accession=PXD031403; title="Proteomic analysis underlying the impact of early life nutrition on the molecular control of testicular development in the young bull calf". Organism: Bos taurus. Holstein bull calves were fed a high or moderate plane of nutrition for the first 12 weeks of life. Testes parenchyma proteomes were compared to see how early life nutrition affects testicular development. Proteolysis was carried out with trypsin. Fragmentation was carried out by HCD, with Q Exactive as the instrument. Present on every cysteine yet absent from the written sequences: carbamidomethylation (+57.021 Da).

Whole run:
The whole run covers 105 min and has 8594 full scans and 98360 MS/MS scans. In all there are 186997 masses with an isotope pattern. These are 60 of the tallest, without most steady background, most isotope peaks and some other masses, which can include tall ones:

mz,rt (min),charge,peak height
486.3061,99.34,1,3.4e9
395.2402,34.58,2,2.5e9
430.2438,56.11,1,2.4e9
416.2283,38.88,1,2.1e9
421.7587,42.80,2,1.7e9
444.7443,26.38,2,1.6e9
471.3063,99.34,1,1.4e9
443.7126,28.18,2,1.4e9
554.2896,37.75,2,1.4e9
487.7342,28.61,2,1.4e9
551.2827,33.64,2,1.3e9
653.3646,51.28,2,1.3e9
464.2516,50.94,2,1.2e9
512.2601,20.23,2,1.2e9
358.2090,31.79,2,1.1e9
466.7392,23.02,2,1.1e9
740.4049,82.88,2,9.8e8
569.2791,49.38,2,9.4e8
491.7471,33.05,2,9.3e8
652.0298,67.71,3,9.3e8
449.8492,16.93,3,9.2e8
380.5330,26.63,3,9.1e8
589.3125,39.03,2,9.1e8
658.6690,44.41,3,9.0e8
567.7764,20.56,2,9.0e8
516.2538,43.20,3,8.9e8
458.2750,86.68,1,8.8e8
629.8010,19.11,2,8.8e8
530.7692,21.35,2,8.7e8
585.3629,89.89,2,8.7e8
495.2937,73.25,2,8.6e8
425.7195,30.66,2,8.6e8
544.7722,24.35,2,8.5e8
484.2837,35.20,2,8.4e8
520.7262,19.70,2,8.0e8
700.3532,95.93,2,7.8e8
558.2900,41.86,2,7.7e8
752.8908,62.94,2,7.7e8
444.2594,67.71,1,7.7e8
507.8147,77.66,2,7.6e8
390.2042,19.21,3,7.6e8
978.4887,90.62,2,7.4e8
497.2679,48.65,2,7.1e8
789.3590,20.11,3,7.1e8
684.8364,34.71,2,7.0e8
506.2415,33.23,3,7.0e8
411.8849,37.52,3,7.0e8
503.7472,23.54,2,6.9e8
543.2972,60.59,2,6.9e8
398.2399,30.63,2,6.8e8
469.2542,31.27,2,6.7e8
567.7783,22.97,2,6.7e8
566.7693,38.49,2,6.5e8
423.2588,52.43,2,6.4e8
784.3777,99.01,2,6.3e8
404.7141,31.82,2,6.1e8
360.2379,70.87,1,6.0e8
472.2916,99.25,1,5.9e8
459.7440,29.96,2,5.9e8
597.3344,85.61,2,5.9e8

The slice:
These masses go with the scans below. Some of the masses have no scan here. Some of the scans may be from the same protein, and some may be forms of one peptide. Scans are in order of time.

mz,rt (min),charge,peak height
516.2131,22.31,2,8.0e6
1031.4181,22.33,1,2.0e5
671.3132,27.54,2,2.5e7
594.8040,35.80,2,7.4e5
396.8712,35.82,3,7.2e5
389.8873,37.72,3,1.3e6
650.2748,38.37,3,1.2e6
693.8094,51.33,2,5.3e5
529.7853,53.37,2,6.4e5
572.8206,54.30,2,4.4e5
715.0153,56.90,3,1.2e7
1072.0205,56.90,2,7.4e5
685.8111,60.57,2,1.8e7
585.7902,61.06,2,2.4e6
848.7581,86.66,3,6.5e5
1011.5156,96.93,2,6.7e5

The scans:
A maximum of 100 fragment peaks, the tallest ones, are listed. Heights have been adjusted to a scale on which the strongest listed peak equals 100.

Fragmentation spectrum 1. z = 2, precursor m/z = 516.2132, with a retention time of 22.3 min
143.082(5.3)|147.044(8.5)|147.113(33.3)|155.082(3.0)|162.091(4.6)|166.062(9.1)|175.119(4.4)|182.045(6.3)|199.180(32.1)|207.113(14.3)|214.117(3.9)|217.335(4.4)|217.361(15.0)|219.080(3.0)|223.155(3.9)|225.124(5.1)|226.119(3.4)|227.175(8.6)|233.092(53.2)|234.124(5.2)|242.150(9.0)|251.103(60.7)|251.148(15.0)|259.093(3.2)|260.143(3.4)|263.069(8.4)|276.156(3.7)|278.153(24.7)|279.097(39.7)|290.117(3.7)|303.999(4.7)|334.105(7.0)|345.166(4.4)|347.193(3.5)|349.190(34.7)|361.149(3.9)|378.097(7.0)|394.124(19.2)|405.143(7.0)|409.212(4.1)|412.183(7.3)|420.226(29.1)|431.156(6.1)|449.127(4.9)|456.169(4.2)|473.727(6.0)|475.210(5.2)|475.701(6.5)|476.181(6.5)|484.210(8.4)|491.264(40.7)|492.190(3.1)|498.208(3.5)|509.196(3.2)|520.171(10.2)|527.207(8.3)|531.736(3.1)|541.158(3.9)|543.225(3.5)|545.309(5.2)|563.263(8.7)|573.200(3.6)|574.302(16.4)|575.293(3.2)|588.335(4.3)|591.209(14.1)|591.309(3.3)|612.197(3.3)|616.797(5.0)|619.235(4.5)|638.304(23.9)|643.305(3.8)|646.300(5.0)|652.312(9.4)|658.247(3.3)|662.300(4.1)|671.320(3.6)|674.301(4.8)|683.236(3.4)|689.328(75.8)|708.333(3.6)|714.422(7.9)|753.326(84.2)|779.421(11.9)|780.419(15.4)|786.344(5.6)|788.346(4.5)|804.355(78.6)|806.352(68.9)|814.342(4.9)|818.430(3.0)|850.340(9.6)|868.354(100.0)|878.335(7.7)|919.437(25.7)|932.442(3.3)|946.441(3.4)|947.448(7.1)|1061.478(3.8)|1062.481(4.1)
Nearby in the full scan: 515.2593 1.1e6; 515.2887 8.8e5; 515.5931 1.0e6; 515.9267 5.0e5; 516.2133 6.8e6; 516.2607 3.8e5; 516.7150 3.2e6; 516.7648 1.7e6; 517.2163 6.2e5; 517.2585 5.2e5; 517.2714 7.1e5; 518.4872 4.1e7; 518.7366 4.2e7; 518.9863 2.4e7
Possible identities:
1. YDDM[Oxidation]AAAMK | 99%
Peak assignments: y1 147.11 | y2 278.15 | y3 349.19 | y4 420.23 | y5 491.26 | y6 638.30 | y7 753.33 | y8 868.35 | b2 279.10 | b3 394.12 | b4 541.16 | b5 612.20 | b6 683.24 | y2-H2O 260.14 | y6-CH4SO 574.30 | y7-CH4SO 689.33 | y8-CH4SO 804.36 | y8-H2O 850.34 | b6-CH4SO 619.24 | a2 251.10 | precursor-CH4SO^2 484.21 | int(AAA) 214.12 | int(M[Oxidation]AA) 290.12 | int(DM[Oxidation]A) 334.11 | int(DDM[Oxidation]) 378.10 | int(DM[Oxidation]AA) 405.14

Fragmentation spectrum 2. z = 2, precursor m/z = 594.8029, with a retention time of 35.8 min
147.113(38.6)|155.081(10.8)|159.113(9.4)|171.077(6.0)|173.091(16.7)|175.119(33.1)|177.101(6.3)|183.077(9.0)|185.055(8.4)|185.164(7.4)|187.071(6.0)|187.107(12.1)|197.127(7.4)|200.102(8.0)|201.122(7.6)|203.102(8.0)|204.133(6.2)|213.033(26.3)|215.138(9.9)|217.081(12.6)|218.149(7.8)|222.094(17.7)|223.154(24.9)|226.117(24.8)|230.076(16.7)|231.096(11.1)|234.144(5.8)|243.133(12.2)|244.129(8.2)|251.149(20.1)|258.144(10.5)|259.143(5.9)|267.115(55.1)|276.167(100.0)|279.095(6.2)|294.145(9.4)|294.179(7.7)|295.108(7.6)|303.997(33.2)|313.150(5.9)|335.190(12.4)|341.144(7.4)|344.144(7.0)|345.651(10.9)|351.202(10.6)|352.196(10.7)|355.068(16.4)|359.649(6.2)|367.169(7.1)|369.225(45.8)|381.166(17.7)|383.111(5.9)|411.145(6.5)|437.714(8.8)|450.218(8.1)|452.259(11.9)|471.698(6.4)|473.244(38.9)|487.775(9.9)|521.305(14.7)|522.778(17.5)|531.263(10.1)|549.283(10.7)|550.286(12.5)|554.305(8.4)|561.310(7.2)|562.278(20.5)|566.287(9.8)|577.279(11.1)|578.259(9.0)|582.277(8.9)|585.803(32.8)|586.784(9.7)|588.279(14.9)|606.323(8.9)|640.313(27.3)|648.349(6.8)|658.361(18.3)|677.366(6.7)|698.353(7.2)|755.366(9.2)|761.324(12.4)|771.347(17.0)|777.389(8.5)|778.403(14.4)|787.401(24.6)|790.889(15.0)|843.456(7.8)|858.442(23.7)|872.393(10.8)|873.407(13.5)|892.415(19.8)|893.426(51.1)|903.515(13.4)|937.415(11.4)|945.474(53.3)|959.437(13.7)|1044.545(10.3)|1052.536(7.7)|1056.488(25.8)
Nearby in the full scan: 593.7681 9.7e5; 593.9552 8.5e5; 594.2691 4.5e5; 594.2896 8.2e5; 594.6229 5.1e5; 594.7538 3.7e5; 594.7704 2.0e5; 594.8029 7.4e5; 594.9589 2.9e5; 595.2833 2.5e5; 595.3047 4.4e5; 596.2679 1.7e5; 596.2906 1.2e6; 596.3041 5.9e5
Possible identities:
1. GSVSAEHGLGFK | 99%
Peak assignments: y1 147.11 | y2 294.18 | y3 351.20 | y5 521.31 | y6 658.36 | y7 787.40 | y8 858.44 | y9 945.47 | y9^2 473.24 | y10 1044.55 | y10^2 522.78 | y11^2 566.29 | b3 244.13 | y2-H2O 276.17 | b3-H2O 226.12 | b4-H2O 313.15 | precursor-H2O^2 585.80 | int(VSA) 258.14
Probable second peptide in the scan: MYDEVVDTSK (2+, m/z 593.77): y2 234.14 | b2 295.11 | y3 335.19 | y4 450.22 | y5 549.28 | y6 648.35

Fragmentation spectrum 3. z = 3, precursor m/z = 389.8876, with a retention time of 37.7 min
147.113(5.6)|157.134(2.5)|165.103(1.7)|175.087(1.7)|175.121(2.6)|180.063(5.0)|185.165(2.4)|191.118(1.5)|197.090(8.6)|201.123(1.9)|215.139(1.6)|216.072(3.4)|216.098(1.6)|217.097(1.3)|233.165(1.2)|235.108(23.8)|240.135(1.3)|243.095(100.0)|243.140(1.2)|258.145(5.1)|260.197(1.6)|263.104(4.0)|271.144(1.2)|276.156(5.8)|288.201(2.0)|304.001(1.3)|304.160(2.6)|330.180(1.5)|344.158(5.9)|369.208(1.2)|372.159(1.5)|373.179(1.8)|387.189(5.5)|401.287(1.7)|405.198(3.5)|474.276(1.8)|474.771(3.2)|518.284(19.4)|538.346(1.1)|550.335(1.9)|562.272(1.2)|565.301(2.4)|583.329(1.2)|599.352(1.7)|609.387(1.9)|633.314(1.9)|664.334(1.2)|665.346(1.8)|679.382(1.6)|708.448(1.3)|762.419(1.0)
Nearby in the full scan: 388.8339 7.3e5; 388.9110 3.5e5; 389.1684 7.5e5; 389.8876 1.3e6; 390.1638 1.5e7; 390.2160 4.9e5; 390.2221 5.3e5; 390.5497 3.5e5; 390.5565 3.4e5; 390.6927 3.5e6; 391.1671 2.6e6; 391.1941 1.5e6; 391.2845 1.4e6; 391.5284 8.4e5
Possible identities:
1. TTQEVAHILR | 90%
Peak assignments: y1 175.12 | y2 288.20 | y3 401.29 | y4 538.35 | y5 609.39 | y6 708.45 | y8-H2O^2 474.28 | y8-NH3^2 474.77

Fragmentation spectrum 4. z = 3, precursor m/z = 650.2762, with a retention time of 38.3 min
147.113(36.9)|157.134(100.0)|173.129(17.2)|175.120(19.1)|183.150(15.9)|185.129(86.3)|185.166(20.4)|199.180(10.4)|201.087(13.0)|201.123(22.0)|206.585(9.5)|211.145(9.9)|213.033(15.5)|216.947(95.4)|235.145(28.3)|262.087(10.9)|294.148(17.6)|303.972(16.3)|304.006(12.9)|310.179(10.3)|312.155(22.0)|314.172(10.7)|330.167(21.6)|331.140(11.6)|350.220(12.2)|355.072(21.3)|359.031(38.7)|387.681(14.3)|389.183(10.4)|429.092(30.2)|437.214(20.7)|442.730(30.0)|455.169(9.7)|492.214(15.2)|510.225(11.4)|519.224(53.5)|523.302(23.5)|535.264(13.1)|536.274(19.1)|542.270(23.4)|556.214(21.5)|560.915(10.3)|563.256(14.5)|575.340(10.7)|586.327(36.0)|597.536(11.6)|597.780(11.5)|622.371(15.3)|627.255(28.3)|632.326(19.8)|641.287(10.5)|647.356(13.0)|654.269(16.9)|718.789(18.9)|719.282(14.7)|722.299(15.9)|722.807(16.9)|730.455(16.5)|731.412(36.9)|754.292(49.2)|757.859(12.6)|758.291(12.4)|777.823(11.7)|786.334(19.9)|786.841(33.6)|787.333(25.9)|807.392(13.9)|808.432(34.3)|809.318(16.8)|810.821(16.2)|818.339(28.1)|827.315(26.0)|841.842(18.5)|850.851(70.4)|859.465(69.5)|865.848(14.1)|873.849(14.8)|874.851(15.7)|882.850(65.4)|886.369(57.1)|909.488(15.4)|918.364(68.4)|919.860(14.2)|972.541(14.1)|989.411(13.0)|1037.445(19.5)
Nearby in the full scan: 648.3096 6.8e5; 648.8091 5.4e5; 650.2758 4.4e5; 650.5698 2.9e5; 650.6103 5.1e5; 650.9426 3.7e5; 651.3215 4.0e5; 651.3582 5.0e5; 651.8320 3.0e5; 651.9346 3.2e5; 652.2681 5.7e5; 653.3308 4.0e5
Possible identities: none found

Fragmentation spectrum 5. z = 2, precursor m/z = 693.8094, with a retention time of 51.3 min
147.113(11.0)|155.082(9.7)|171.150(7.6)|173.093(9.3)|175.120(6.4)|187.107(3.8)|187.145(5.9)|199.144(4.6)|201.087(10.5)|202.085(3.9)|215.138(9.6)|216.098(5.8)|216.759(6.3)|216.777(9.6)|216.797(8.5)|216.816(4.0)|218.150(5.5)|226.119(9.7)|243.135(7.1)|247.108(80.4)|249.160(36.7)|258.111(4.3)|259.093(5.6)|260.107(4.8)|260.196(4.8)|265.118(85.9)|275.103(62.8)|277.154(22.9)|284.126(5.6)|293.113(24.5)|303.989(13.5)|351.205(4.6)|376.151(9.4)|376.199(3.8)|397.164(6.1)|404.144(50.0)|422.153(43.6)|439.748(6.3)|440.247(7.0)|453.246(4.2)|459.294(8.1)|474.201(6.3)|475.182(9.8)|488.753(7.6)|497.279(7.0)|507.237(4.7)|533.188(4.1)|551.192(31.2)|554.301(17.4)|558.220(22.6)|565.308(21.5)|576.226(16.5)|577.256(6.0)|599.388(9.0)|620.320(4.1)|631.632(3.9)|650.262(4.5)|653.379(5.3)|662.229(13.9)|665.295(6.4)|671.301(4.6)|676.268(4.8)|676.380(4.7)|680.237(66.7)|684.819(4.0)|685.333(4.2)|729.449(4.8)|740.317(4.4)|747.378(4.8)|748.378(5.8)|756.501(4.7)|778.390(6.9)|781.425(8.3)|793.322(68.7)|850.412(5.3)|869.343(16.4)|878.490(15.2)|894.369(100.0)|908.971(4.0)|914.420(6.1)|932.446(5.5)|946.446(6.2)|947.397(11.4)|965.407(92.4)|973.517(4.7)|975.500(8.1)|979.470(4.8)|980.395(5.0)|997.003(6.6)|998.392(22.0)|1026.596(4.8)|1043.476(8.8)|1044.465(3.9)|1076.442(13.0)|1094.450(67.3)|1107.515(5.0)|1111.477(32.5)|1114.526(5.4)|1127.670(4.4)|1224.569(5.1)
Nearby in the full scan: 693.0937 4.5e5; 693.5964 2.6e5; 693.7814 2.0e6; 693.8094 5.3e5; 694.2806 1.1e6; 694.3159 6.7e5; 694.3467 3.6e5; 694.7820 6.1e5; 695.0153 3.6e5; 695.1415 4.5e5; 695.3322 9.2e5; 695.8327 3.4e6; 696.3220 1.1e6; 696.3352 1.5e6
Possible identities:
1. SQQEFM[Oxidation]LMNSR | 90%
Peak assignments: y1 175.12 | y3 376.20 | y4 507.24 | y5 620.32 | y7 914.42 | y8 1043.48 | b2 216.10 | y8-CH4SO 979.47 | y9-H2O^2 577.26 | precursor-H2O^2 684.82

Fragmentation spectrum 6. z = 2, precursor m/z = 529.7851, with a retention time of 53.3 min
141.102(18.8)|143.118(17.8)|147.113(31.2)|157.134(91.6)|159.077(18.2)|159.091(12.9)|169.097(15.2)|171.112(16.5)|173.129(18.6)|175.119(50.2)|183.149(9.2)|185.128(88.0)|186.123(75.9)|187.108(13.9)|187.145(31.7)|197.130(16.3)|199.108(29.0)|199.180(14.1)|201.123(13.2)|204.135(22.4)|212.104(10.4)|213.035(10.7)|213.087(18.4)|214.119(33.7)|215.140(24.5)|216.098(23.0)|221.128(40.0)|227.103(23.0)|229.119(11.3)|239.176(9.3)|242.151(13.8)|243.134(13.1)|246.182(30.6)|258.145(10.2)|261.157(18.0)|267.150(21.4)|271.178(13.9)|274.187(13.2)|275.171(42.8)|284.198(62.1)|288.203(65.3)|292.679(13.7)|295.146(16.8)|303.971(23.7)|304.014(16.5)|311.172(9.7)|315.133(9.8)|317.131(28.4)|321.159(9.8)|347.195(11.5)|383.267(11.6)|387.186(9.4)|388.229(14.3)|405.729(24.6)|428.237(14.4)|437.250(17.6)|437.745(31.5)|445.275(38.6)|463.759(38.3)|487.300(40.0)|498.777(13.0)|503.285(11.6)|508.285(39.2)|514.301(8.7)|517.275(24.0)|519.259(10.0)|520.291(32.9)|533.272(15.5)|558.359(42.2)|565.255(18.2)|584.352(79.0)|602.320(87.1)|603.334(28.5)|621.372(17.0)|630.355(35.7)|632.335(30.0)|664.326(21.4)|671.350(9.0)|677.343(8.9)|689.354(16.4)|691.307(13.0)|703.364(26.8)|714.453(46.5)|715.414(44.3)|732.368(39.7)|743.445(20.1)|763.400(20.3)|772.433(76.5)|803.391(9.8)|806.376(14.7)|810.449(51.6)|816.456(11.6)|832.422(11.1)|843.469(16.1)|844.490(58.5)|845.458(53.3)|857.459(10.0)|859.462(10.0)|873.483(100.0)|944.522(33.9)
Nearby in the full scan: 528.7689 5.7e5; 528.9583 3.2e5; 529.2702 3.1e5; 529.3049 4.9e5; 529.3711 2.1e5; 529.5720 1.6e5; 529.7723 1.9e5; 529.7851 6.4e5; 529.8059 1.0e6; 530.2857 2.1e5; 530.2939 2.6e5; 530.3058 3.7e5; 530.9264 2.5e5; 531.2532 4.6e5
Possible identities:
1. NVIAQWEAK | 85%
2. TFPEPAQLR | 5%
More than one sequence is compatible with the scan.
Peak assignments for the first candidate: y1 147.11 | y3 347.20 | y4 533.27 | y6 732.37 | y7 845.46 | y8 944.52 | b2 214.12 | y2-NH3 201.12 | y8-H2O^2 463.76 | b5-H2O 508.29 | a2 186.12 | imm. W 159.09
Probable second peptide in the scan: LATGLDVNVR (2+, m/z 529.30): y1 175.12 | b2 185.13 | y2 274.19 | y3 388.23 | y4 487.30 | y6 715.41 | y7 772.43 | y8 873.48

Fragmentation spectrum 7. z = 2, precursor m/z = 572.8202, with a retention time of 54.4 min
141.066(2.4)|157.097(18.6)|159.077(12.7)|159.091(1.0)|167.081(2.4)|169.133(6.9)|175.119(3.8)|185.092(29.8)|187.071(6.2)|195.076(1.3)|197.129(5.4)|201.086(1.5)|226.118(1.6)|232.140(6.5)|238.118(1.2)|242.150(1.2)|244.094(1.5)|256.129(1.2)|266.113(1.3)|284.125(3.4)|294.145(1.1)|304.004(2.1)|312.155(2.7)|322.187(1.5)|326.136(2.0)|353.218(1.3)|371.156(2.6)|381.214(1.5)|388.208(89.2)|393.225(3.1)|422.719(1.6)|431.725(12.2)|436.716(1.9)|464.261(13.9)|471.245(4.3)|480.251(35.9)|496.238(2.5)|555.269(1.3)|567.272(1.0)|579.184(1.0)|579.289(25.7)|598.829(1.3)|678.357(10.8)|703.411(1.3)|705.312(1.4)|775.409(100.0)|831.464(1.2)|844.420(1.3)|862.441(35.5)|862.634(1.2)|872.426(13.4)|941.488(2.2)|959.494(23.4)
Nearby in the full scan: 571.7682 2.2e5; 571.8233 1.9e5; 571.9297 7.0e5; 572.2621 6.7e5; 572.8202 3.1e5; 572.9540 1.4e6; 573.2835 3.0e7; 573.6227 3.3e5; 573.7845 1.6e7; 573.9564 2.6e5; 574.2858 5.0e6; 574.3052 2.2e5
Possible identities:
1. AELQQVLSTR | 35%
Peak assignments: y1 175.12 | y6 703.41 | y7 831.46 | b2 201.09 | y8-NH3^2 464.26
Probable second peptide in the scan: DAPSPVDAAFR (2+, m/z 573.28): b2 187.07 | b3 284.13 | y2 322.19 | b4 371.16 | y3 393.23 | y5 579.29 | y6 678.36 | y7 775.41 | y8 862.44 | y9 959.49

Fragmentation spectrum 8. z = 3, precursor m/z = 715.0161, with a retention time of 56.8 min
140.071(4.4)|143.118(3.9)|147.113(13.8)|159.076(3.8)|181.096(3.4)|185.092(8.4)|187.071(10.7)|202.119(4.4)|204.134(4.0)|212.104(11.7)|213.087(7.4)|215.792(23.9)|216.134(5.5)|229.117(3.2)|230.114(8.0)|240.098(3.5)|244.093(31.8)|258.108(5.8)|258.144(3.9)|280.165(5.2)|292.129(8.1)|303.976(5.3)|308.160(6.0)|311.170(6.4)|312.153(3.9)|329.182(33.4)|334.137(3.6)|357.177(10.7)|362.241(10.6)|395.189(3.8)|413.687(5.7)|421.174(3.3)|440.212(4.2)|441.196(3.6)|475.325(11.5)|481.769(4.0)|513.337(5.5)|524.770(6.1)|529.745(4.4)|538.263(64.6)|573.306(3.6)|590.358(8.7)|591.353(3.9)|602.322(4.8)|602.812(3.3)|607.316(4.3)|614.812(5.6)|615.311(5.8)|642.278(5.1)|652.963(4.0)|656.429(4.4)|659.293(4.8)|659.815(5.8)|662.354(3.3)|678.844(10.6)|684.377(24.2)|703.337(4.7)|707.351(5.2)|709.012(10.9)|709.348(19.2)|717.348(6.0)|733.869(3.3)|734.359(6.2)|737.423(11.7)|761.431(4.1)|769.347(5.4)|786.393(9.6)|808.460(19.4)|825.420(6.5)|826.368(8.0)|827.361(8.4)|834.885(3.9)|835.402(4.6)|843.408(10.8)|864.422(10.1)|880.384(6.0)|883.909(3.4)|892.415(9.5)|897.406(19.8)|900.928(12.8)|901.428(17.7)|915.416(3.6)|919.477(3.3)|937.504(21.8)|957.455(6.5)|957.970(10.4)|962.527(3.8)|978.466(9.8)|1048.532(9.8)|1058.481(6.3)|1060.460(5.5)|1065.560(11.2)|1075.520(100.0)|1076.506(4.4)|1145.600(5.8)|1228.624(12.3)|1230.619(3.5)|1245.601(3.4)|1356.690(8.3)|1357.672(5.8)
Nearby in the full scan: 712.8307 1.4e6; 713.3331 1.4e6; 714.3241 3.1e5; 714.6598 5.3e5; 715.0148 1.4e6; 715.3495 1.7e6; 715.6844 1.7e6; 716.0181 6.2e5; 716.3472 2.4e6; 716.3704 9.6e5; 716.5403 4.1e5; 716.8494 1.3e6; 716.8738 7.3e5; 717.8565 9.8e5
Possible identities:
1. QTIDNSQGAYQEAFDISKK | 99%
Peak assignments: y1 147.11 | y3 362.24 | y4 475.33 | y5 590.36 | y6 737.42 | y7 808.46 | y8 937.50 | y9 1065.56 | y10 1228.62 | y10^2 614.81 | y12 1356.69 | y12^2 678.84 | y14^2 786.39 | y15^2 843.41 | y16^2 900.93 | y17^2 957.46 | b2 230.11 | b6 659.29 | b9 915.42 | y8-H2O 919.48 | y9-NH3 1048.53 | y9-NH3^2 524.77 | y13-H2O^2 733.87 | y13-NH3^2 734.36 | y16-NH3^2 892.42 | b2-H2O 212.10 | b2-NH3 213.09 | b4-H2O 440.21 | b4-NH3 441.20 | b6-NH3 642.28 | b7-H2O 769.35 | b8-H2O 826.37 | b8-NH3 827.36 | b9-H2O 897.41 | b10-H2O 1060.46 | a2 202.12 | precursor-H2O^3 709.01 | precursor-NH3^3 709.35 | int(GAY) 292.13 | int(YQE) 421.17 | y10^2 M+1 615.31 | y16^2 M+1 901.43

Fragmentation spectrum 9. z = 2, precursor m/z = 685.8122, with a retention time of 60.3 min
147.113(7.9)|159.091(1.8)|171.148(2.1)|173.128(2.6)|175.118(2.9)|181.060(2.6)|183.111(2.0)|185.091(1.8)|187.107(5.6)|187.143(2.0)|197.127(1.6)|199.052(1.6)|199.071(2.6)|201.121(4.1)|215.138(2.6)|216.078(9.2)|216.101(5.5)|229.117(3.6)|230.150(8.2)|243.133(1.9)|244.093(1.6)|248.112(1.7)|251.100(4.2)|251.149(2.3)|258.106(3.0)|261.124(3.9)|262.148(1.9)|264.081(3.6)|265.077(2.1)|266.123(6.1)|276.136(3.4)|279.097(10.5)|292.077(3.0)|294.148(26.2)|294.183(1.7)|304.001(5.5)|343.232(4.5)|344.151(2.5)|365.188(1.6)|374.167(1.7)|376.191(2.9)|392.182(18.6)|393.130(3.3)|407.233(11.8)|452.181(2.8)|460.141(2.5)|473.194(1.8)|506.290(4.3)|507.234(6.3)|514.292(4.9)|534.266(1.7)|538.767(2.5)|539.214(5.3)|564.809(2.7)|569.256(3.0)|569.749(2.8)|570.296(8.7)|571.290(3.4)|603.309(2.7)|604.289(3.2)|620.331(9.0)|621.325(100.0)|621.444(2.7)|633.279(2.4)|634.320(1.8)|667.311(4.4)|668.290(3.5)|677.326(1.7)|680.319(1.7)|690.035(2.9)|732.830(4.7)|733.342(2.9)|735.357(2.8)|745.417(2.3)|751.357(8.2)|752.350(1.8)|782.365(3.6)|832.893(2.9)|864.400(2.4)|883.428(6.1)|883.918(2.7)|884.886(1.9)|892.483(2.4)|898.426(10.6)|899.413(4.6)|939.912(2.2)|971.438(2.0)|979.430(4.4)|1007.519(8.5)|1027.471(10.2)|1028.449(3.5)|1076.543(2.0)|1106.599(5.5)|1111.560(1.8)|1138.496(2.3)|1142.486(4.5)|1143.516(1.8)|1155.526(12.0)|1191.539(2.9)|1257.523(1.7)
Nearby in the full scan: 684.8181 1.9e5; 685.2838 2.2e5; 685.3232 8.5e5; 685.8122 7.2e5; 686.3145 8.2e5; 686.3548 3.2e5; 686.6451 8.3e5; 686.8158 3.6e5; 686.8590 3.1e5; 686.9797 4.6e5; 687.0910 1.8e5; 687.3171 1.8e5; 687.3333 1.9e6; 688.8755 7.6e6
Relative to scan 5, the neutral mass is about 15.99 Da lighter. Recurring here: that scan's b2, y1, y3, y4 and y5. Shifted by that mass: scan 5's y7 to 898.43, y8 to 1027.47.
Possible identities:
1. SQQEFMLMNSR | 99%
Peak assignments: y1 175.12 | y2 262.15 | y3 376.19 | y4 507.23 | y5 620.33 | y6 751.36 | y7 898.43 | y8 1027.47 | y9 1155.53 | b2 216.10 | b3 344.15 | b4 473.19 | b7 864.40 | y6-H2O 733.34 | y9-NH3 1138.50 | y9-H2O^2 569.26 | y9-NH3^2 569.75 | b2-NH3 199.07

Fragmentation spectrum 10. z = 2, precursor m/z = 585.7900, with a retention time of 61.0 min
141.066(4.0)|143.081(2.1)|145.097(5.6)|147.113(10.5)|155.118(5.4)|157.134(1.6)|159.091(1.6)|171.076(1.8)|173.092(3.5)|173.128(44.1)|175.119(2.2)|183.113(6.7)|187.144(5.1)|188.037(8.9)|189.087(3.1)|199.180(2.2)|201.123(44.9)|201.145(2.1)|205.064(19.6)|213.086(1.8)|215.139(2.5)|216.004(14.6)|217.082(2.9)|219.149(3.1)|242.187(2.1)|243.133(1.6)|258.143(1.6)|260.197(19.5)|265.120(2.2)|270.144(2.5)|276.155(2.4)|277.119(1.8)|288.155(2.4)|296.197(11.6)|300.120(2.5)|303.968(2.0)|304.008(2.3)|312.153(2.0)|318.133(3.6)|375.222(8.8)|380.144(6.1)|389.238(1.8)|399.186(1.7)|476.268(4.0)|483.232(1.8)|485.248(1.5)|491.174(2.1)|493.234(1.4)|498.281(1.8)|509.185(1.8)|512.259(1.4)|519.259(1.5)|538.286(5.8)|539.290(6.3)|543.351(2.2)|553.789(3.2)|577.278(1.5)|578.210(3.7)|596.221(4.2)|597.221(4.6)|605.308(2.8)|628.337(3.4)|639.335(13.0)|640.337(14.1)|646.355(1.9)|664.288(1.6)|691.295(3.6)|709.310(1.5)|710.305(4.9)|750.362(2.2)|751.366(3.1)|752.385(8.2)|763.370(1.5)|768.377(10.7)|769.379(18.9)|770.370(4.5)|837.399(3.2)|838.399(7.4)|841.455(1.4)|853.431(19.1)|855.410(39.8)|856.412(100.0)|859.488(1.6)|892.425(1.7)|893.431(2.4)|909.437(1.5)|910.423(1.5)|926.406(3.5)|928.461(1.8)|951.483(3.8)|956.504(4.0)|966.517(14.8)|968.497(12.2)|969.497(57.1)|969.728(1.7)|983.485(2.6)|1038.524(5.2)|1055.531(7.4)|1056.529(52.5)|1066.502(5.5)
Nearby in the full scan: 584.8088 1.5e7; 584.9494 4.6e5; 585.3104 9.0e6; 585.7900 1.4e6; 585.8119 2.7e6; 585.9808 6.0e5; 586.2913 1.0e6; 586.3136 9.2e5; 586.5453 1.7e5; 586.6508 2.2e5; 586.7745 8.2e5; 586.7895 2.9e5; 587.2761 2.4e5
Possible identities:
1. GM[Oxidation]ITFESLEK | 90%
Peak assignments: y1 147.11 | y2 276.16 | y3 389.24 | y4 476.27 | y5 605.31 | y6 752.39 | y7 853.43 | y8 966.52 | b2 205.06 | y2-H2O 258.14 | b2-CH4SO 141.07 | precursor-CH4SO^2 553.79 | precursor-NH3^2 577.28
Probable second peptide in the scan: LSISETYDLK (2+, m/z 584.81): b2 201.12 | y2 260.20 | y3 375.22 | y4 538.29 | y5 639.34 | y6 768.38 | y7 855.41 | y8 968.50 | y9 1055.53

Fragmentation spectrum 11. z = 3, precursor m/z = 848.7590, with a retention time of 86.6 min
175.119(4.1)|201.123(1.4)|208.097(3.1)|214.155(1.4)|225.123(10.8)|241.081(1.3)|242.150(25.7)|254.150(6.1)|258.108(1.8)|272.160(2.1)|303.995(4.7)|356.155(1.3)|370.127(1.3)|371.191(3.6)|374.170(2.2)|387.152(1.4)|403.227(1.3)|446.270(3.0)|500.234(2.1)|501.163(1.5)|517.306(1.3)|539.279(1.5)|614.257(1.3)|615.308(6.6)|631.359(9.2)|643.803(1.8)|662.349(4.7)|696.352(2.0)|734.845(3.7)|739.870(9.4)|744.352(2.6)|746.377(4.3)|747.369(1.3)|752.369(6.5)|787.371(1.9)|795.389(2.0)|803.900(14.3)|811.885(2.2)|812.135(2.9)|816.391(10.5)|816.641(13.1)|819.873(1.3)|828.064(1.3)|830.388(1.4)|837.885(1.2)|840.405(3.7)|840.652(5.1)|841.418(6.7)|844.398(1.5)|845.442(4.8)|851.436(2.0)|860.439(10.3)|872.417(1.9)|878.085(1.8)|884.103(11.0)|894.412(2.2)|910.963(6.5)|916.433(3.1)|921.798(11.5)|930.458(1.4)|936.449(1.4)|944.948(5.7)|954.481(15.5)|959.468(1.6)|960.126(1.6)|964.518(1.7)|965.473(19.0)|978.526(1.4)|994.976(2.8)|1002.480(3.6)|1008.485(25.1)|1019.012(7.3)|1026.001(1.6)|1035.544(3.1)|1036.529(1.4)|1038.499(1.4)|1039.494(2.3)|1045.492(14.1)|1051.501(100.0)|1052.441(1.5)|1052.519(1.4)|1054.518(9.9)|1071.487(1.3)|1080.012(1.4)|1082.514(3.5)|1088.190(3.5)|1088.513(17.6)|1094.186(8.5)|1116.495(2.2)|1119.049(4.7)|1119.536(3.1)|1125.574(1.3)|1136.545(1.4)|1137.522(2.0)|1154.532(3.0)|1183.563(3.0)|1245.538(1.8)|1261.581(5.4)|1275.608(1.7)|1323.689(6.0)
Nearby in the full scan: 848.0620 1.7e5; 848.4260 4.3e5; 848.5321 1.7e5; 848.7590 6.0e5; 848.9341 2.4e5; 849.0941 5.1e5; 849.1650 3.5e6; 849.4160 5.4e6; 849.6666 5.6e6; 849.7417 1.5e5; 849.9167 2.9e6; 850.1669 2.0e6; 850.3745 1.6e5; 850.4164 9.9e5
Possible identities: no peptide assigned

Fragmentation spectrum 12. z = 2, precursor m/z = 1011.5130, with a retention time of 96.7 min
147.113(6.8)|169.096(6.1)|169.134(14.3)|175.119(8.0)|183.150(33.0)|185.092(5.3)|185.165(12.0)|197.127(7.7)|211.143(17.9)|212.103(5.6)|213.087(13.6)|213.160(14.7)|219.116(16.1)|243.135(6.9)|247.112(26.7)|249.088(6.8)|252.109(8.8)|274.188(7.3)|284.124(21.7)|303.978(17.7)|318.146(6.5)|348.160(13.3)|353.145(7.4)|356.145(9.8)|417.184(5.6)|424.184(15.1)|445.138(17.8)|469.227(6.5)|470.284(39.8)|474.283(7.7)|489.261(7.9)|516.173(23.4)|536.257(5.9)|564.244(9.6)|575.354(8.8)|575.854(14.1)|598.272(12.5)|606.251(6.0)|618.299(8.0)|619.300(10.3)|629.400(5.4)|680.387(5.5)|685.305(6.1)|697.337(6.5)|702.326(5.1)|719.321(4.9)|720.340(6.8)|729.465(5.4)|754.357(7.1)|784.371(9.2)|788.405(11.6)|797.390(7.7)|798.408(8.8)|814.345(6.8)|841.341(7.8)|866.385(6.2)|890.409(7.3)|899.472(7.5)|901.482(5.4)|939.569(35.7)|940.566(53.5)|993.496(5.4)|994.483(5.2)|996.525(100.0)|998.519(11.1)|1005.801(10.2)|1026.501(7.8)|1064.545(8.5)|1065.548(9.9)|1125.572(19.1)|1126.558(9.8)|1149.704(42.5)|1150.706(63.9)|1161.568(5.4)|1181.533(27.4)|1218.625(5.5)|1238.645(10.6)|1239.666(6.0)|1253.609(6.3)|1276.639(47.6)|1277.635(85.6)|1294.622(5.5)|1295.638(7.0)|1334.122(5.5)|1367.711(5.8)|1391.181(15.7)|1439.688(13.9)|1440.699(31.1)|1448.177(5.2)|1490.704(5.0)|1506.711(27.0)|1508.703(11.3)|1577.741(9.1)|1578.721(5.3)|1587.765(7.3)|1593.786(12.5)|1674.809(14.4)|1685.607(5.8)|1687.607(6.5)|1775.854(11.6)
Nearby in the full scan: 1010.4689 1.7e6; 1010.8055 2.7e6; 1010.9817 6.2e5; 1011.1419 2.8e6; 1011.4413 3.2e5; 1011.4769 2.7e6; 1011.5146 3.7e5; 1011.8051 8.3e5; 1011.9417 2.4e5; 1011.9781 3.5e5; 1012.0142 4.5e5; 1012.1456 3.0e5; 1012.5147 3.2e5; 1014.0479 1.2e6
Possible identities:
1. VITDPEELEPPNVDWLR | 99%
Peak assignments: y1 175.12 | y3 474.28 | y7 899.47 | y8 996.53 | y9 1125.57 | y10 1238.65 | y11 1367.71 | y13 1593.79 | y13^2 797.39 | b2 213.16 | b7 784.37 | b9 1026.50 | a2 185.17

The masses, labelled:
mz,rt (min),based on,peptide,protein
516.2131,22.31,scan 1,YDDM[Oxidation]AAAMK,YWHAG (or a close relative)
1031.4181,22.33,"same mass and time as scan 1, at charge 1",YDDM[Oxidation]AAAMK,YWHAG (or a close relative)
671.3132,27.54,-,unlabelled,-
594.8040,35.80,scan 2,GSVSAEHGLGFK,D2HGDH
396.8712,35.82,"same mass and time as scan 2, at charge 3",GSVSAEHGLGFK,D2HGDH
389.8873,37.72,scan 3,TTQEVAHILR,D2HGDH
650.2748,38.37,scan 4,unlabelled,-
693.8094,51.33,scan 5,SQQEFM[Oxidation]LMNSR,PLGRKT
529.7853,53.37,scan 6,NVIAQWEAK,GKAP1
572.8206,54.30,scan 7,AELQQVLSTR (only a guess),"MED16, if the peptide is right"
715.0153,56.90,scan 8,QTIDNSQGAYQEAFDISKK,YWHAQ
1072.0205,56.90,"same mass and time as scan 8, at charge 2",QTIDNSQGAYQEAFDISKK,YWHAQ
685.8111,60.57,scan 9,SQQEFMLMNSR,PLGRKT
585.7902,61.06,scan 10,GM[Oxidation]ITFESLEK,PLGRKT
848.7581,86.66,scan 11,unlabelled,-
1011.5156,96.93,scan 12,VITDPEELEPPNVDWLR,D2HGDH

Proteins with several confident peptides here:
- Scans 2, 3 and 12: 3 peptides of D-2-hydroxyglutarate dehydrogenase, mitochondrial (D2HGDH, Q1JPD3). These scans cover residues 101-117, 131-140 and 493-504 of its 544 residues.
- Scans 5, 9 and 10: 2 peptides of Plasminogen receptor with a C-terminal lysine (PLGRKT, F6Q722). These scans cover residues 30-40 and 141-150 of its 162 residues.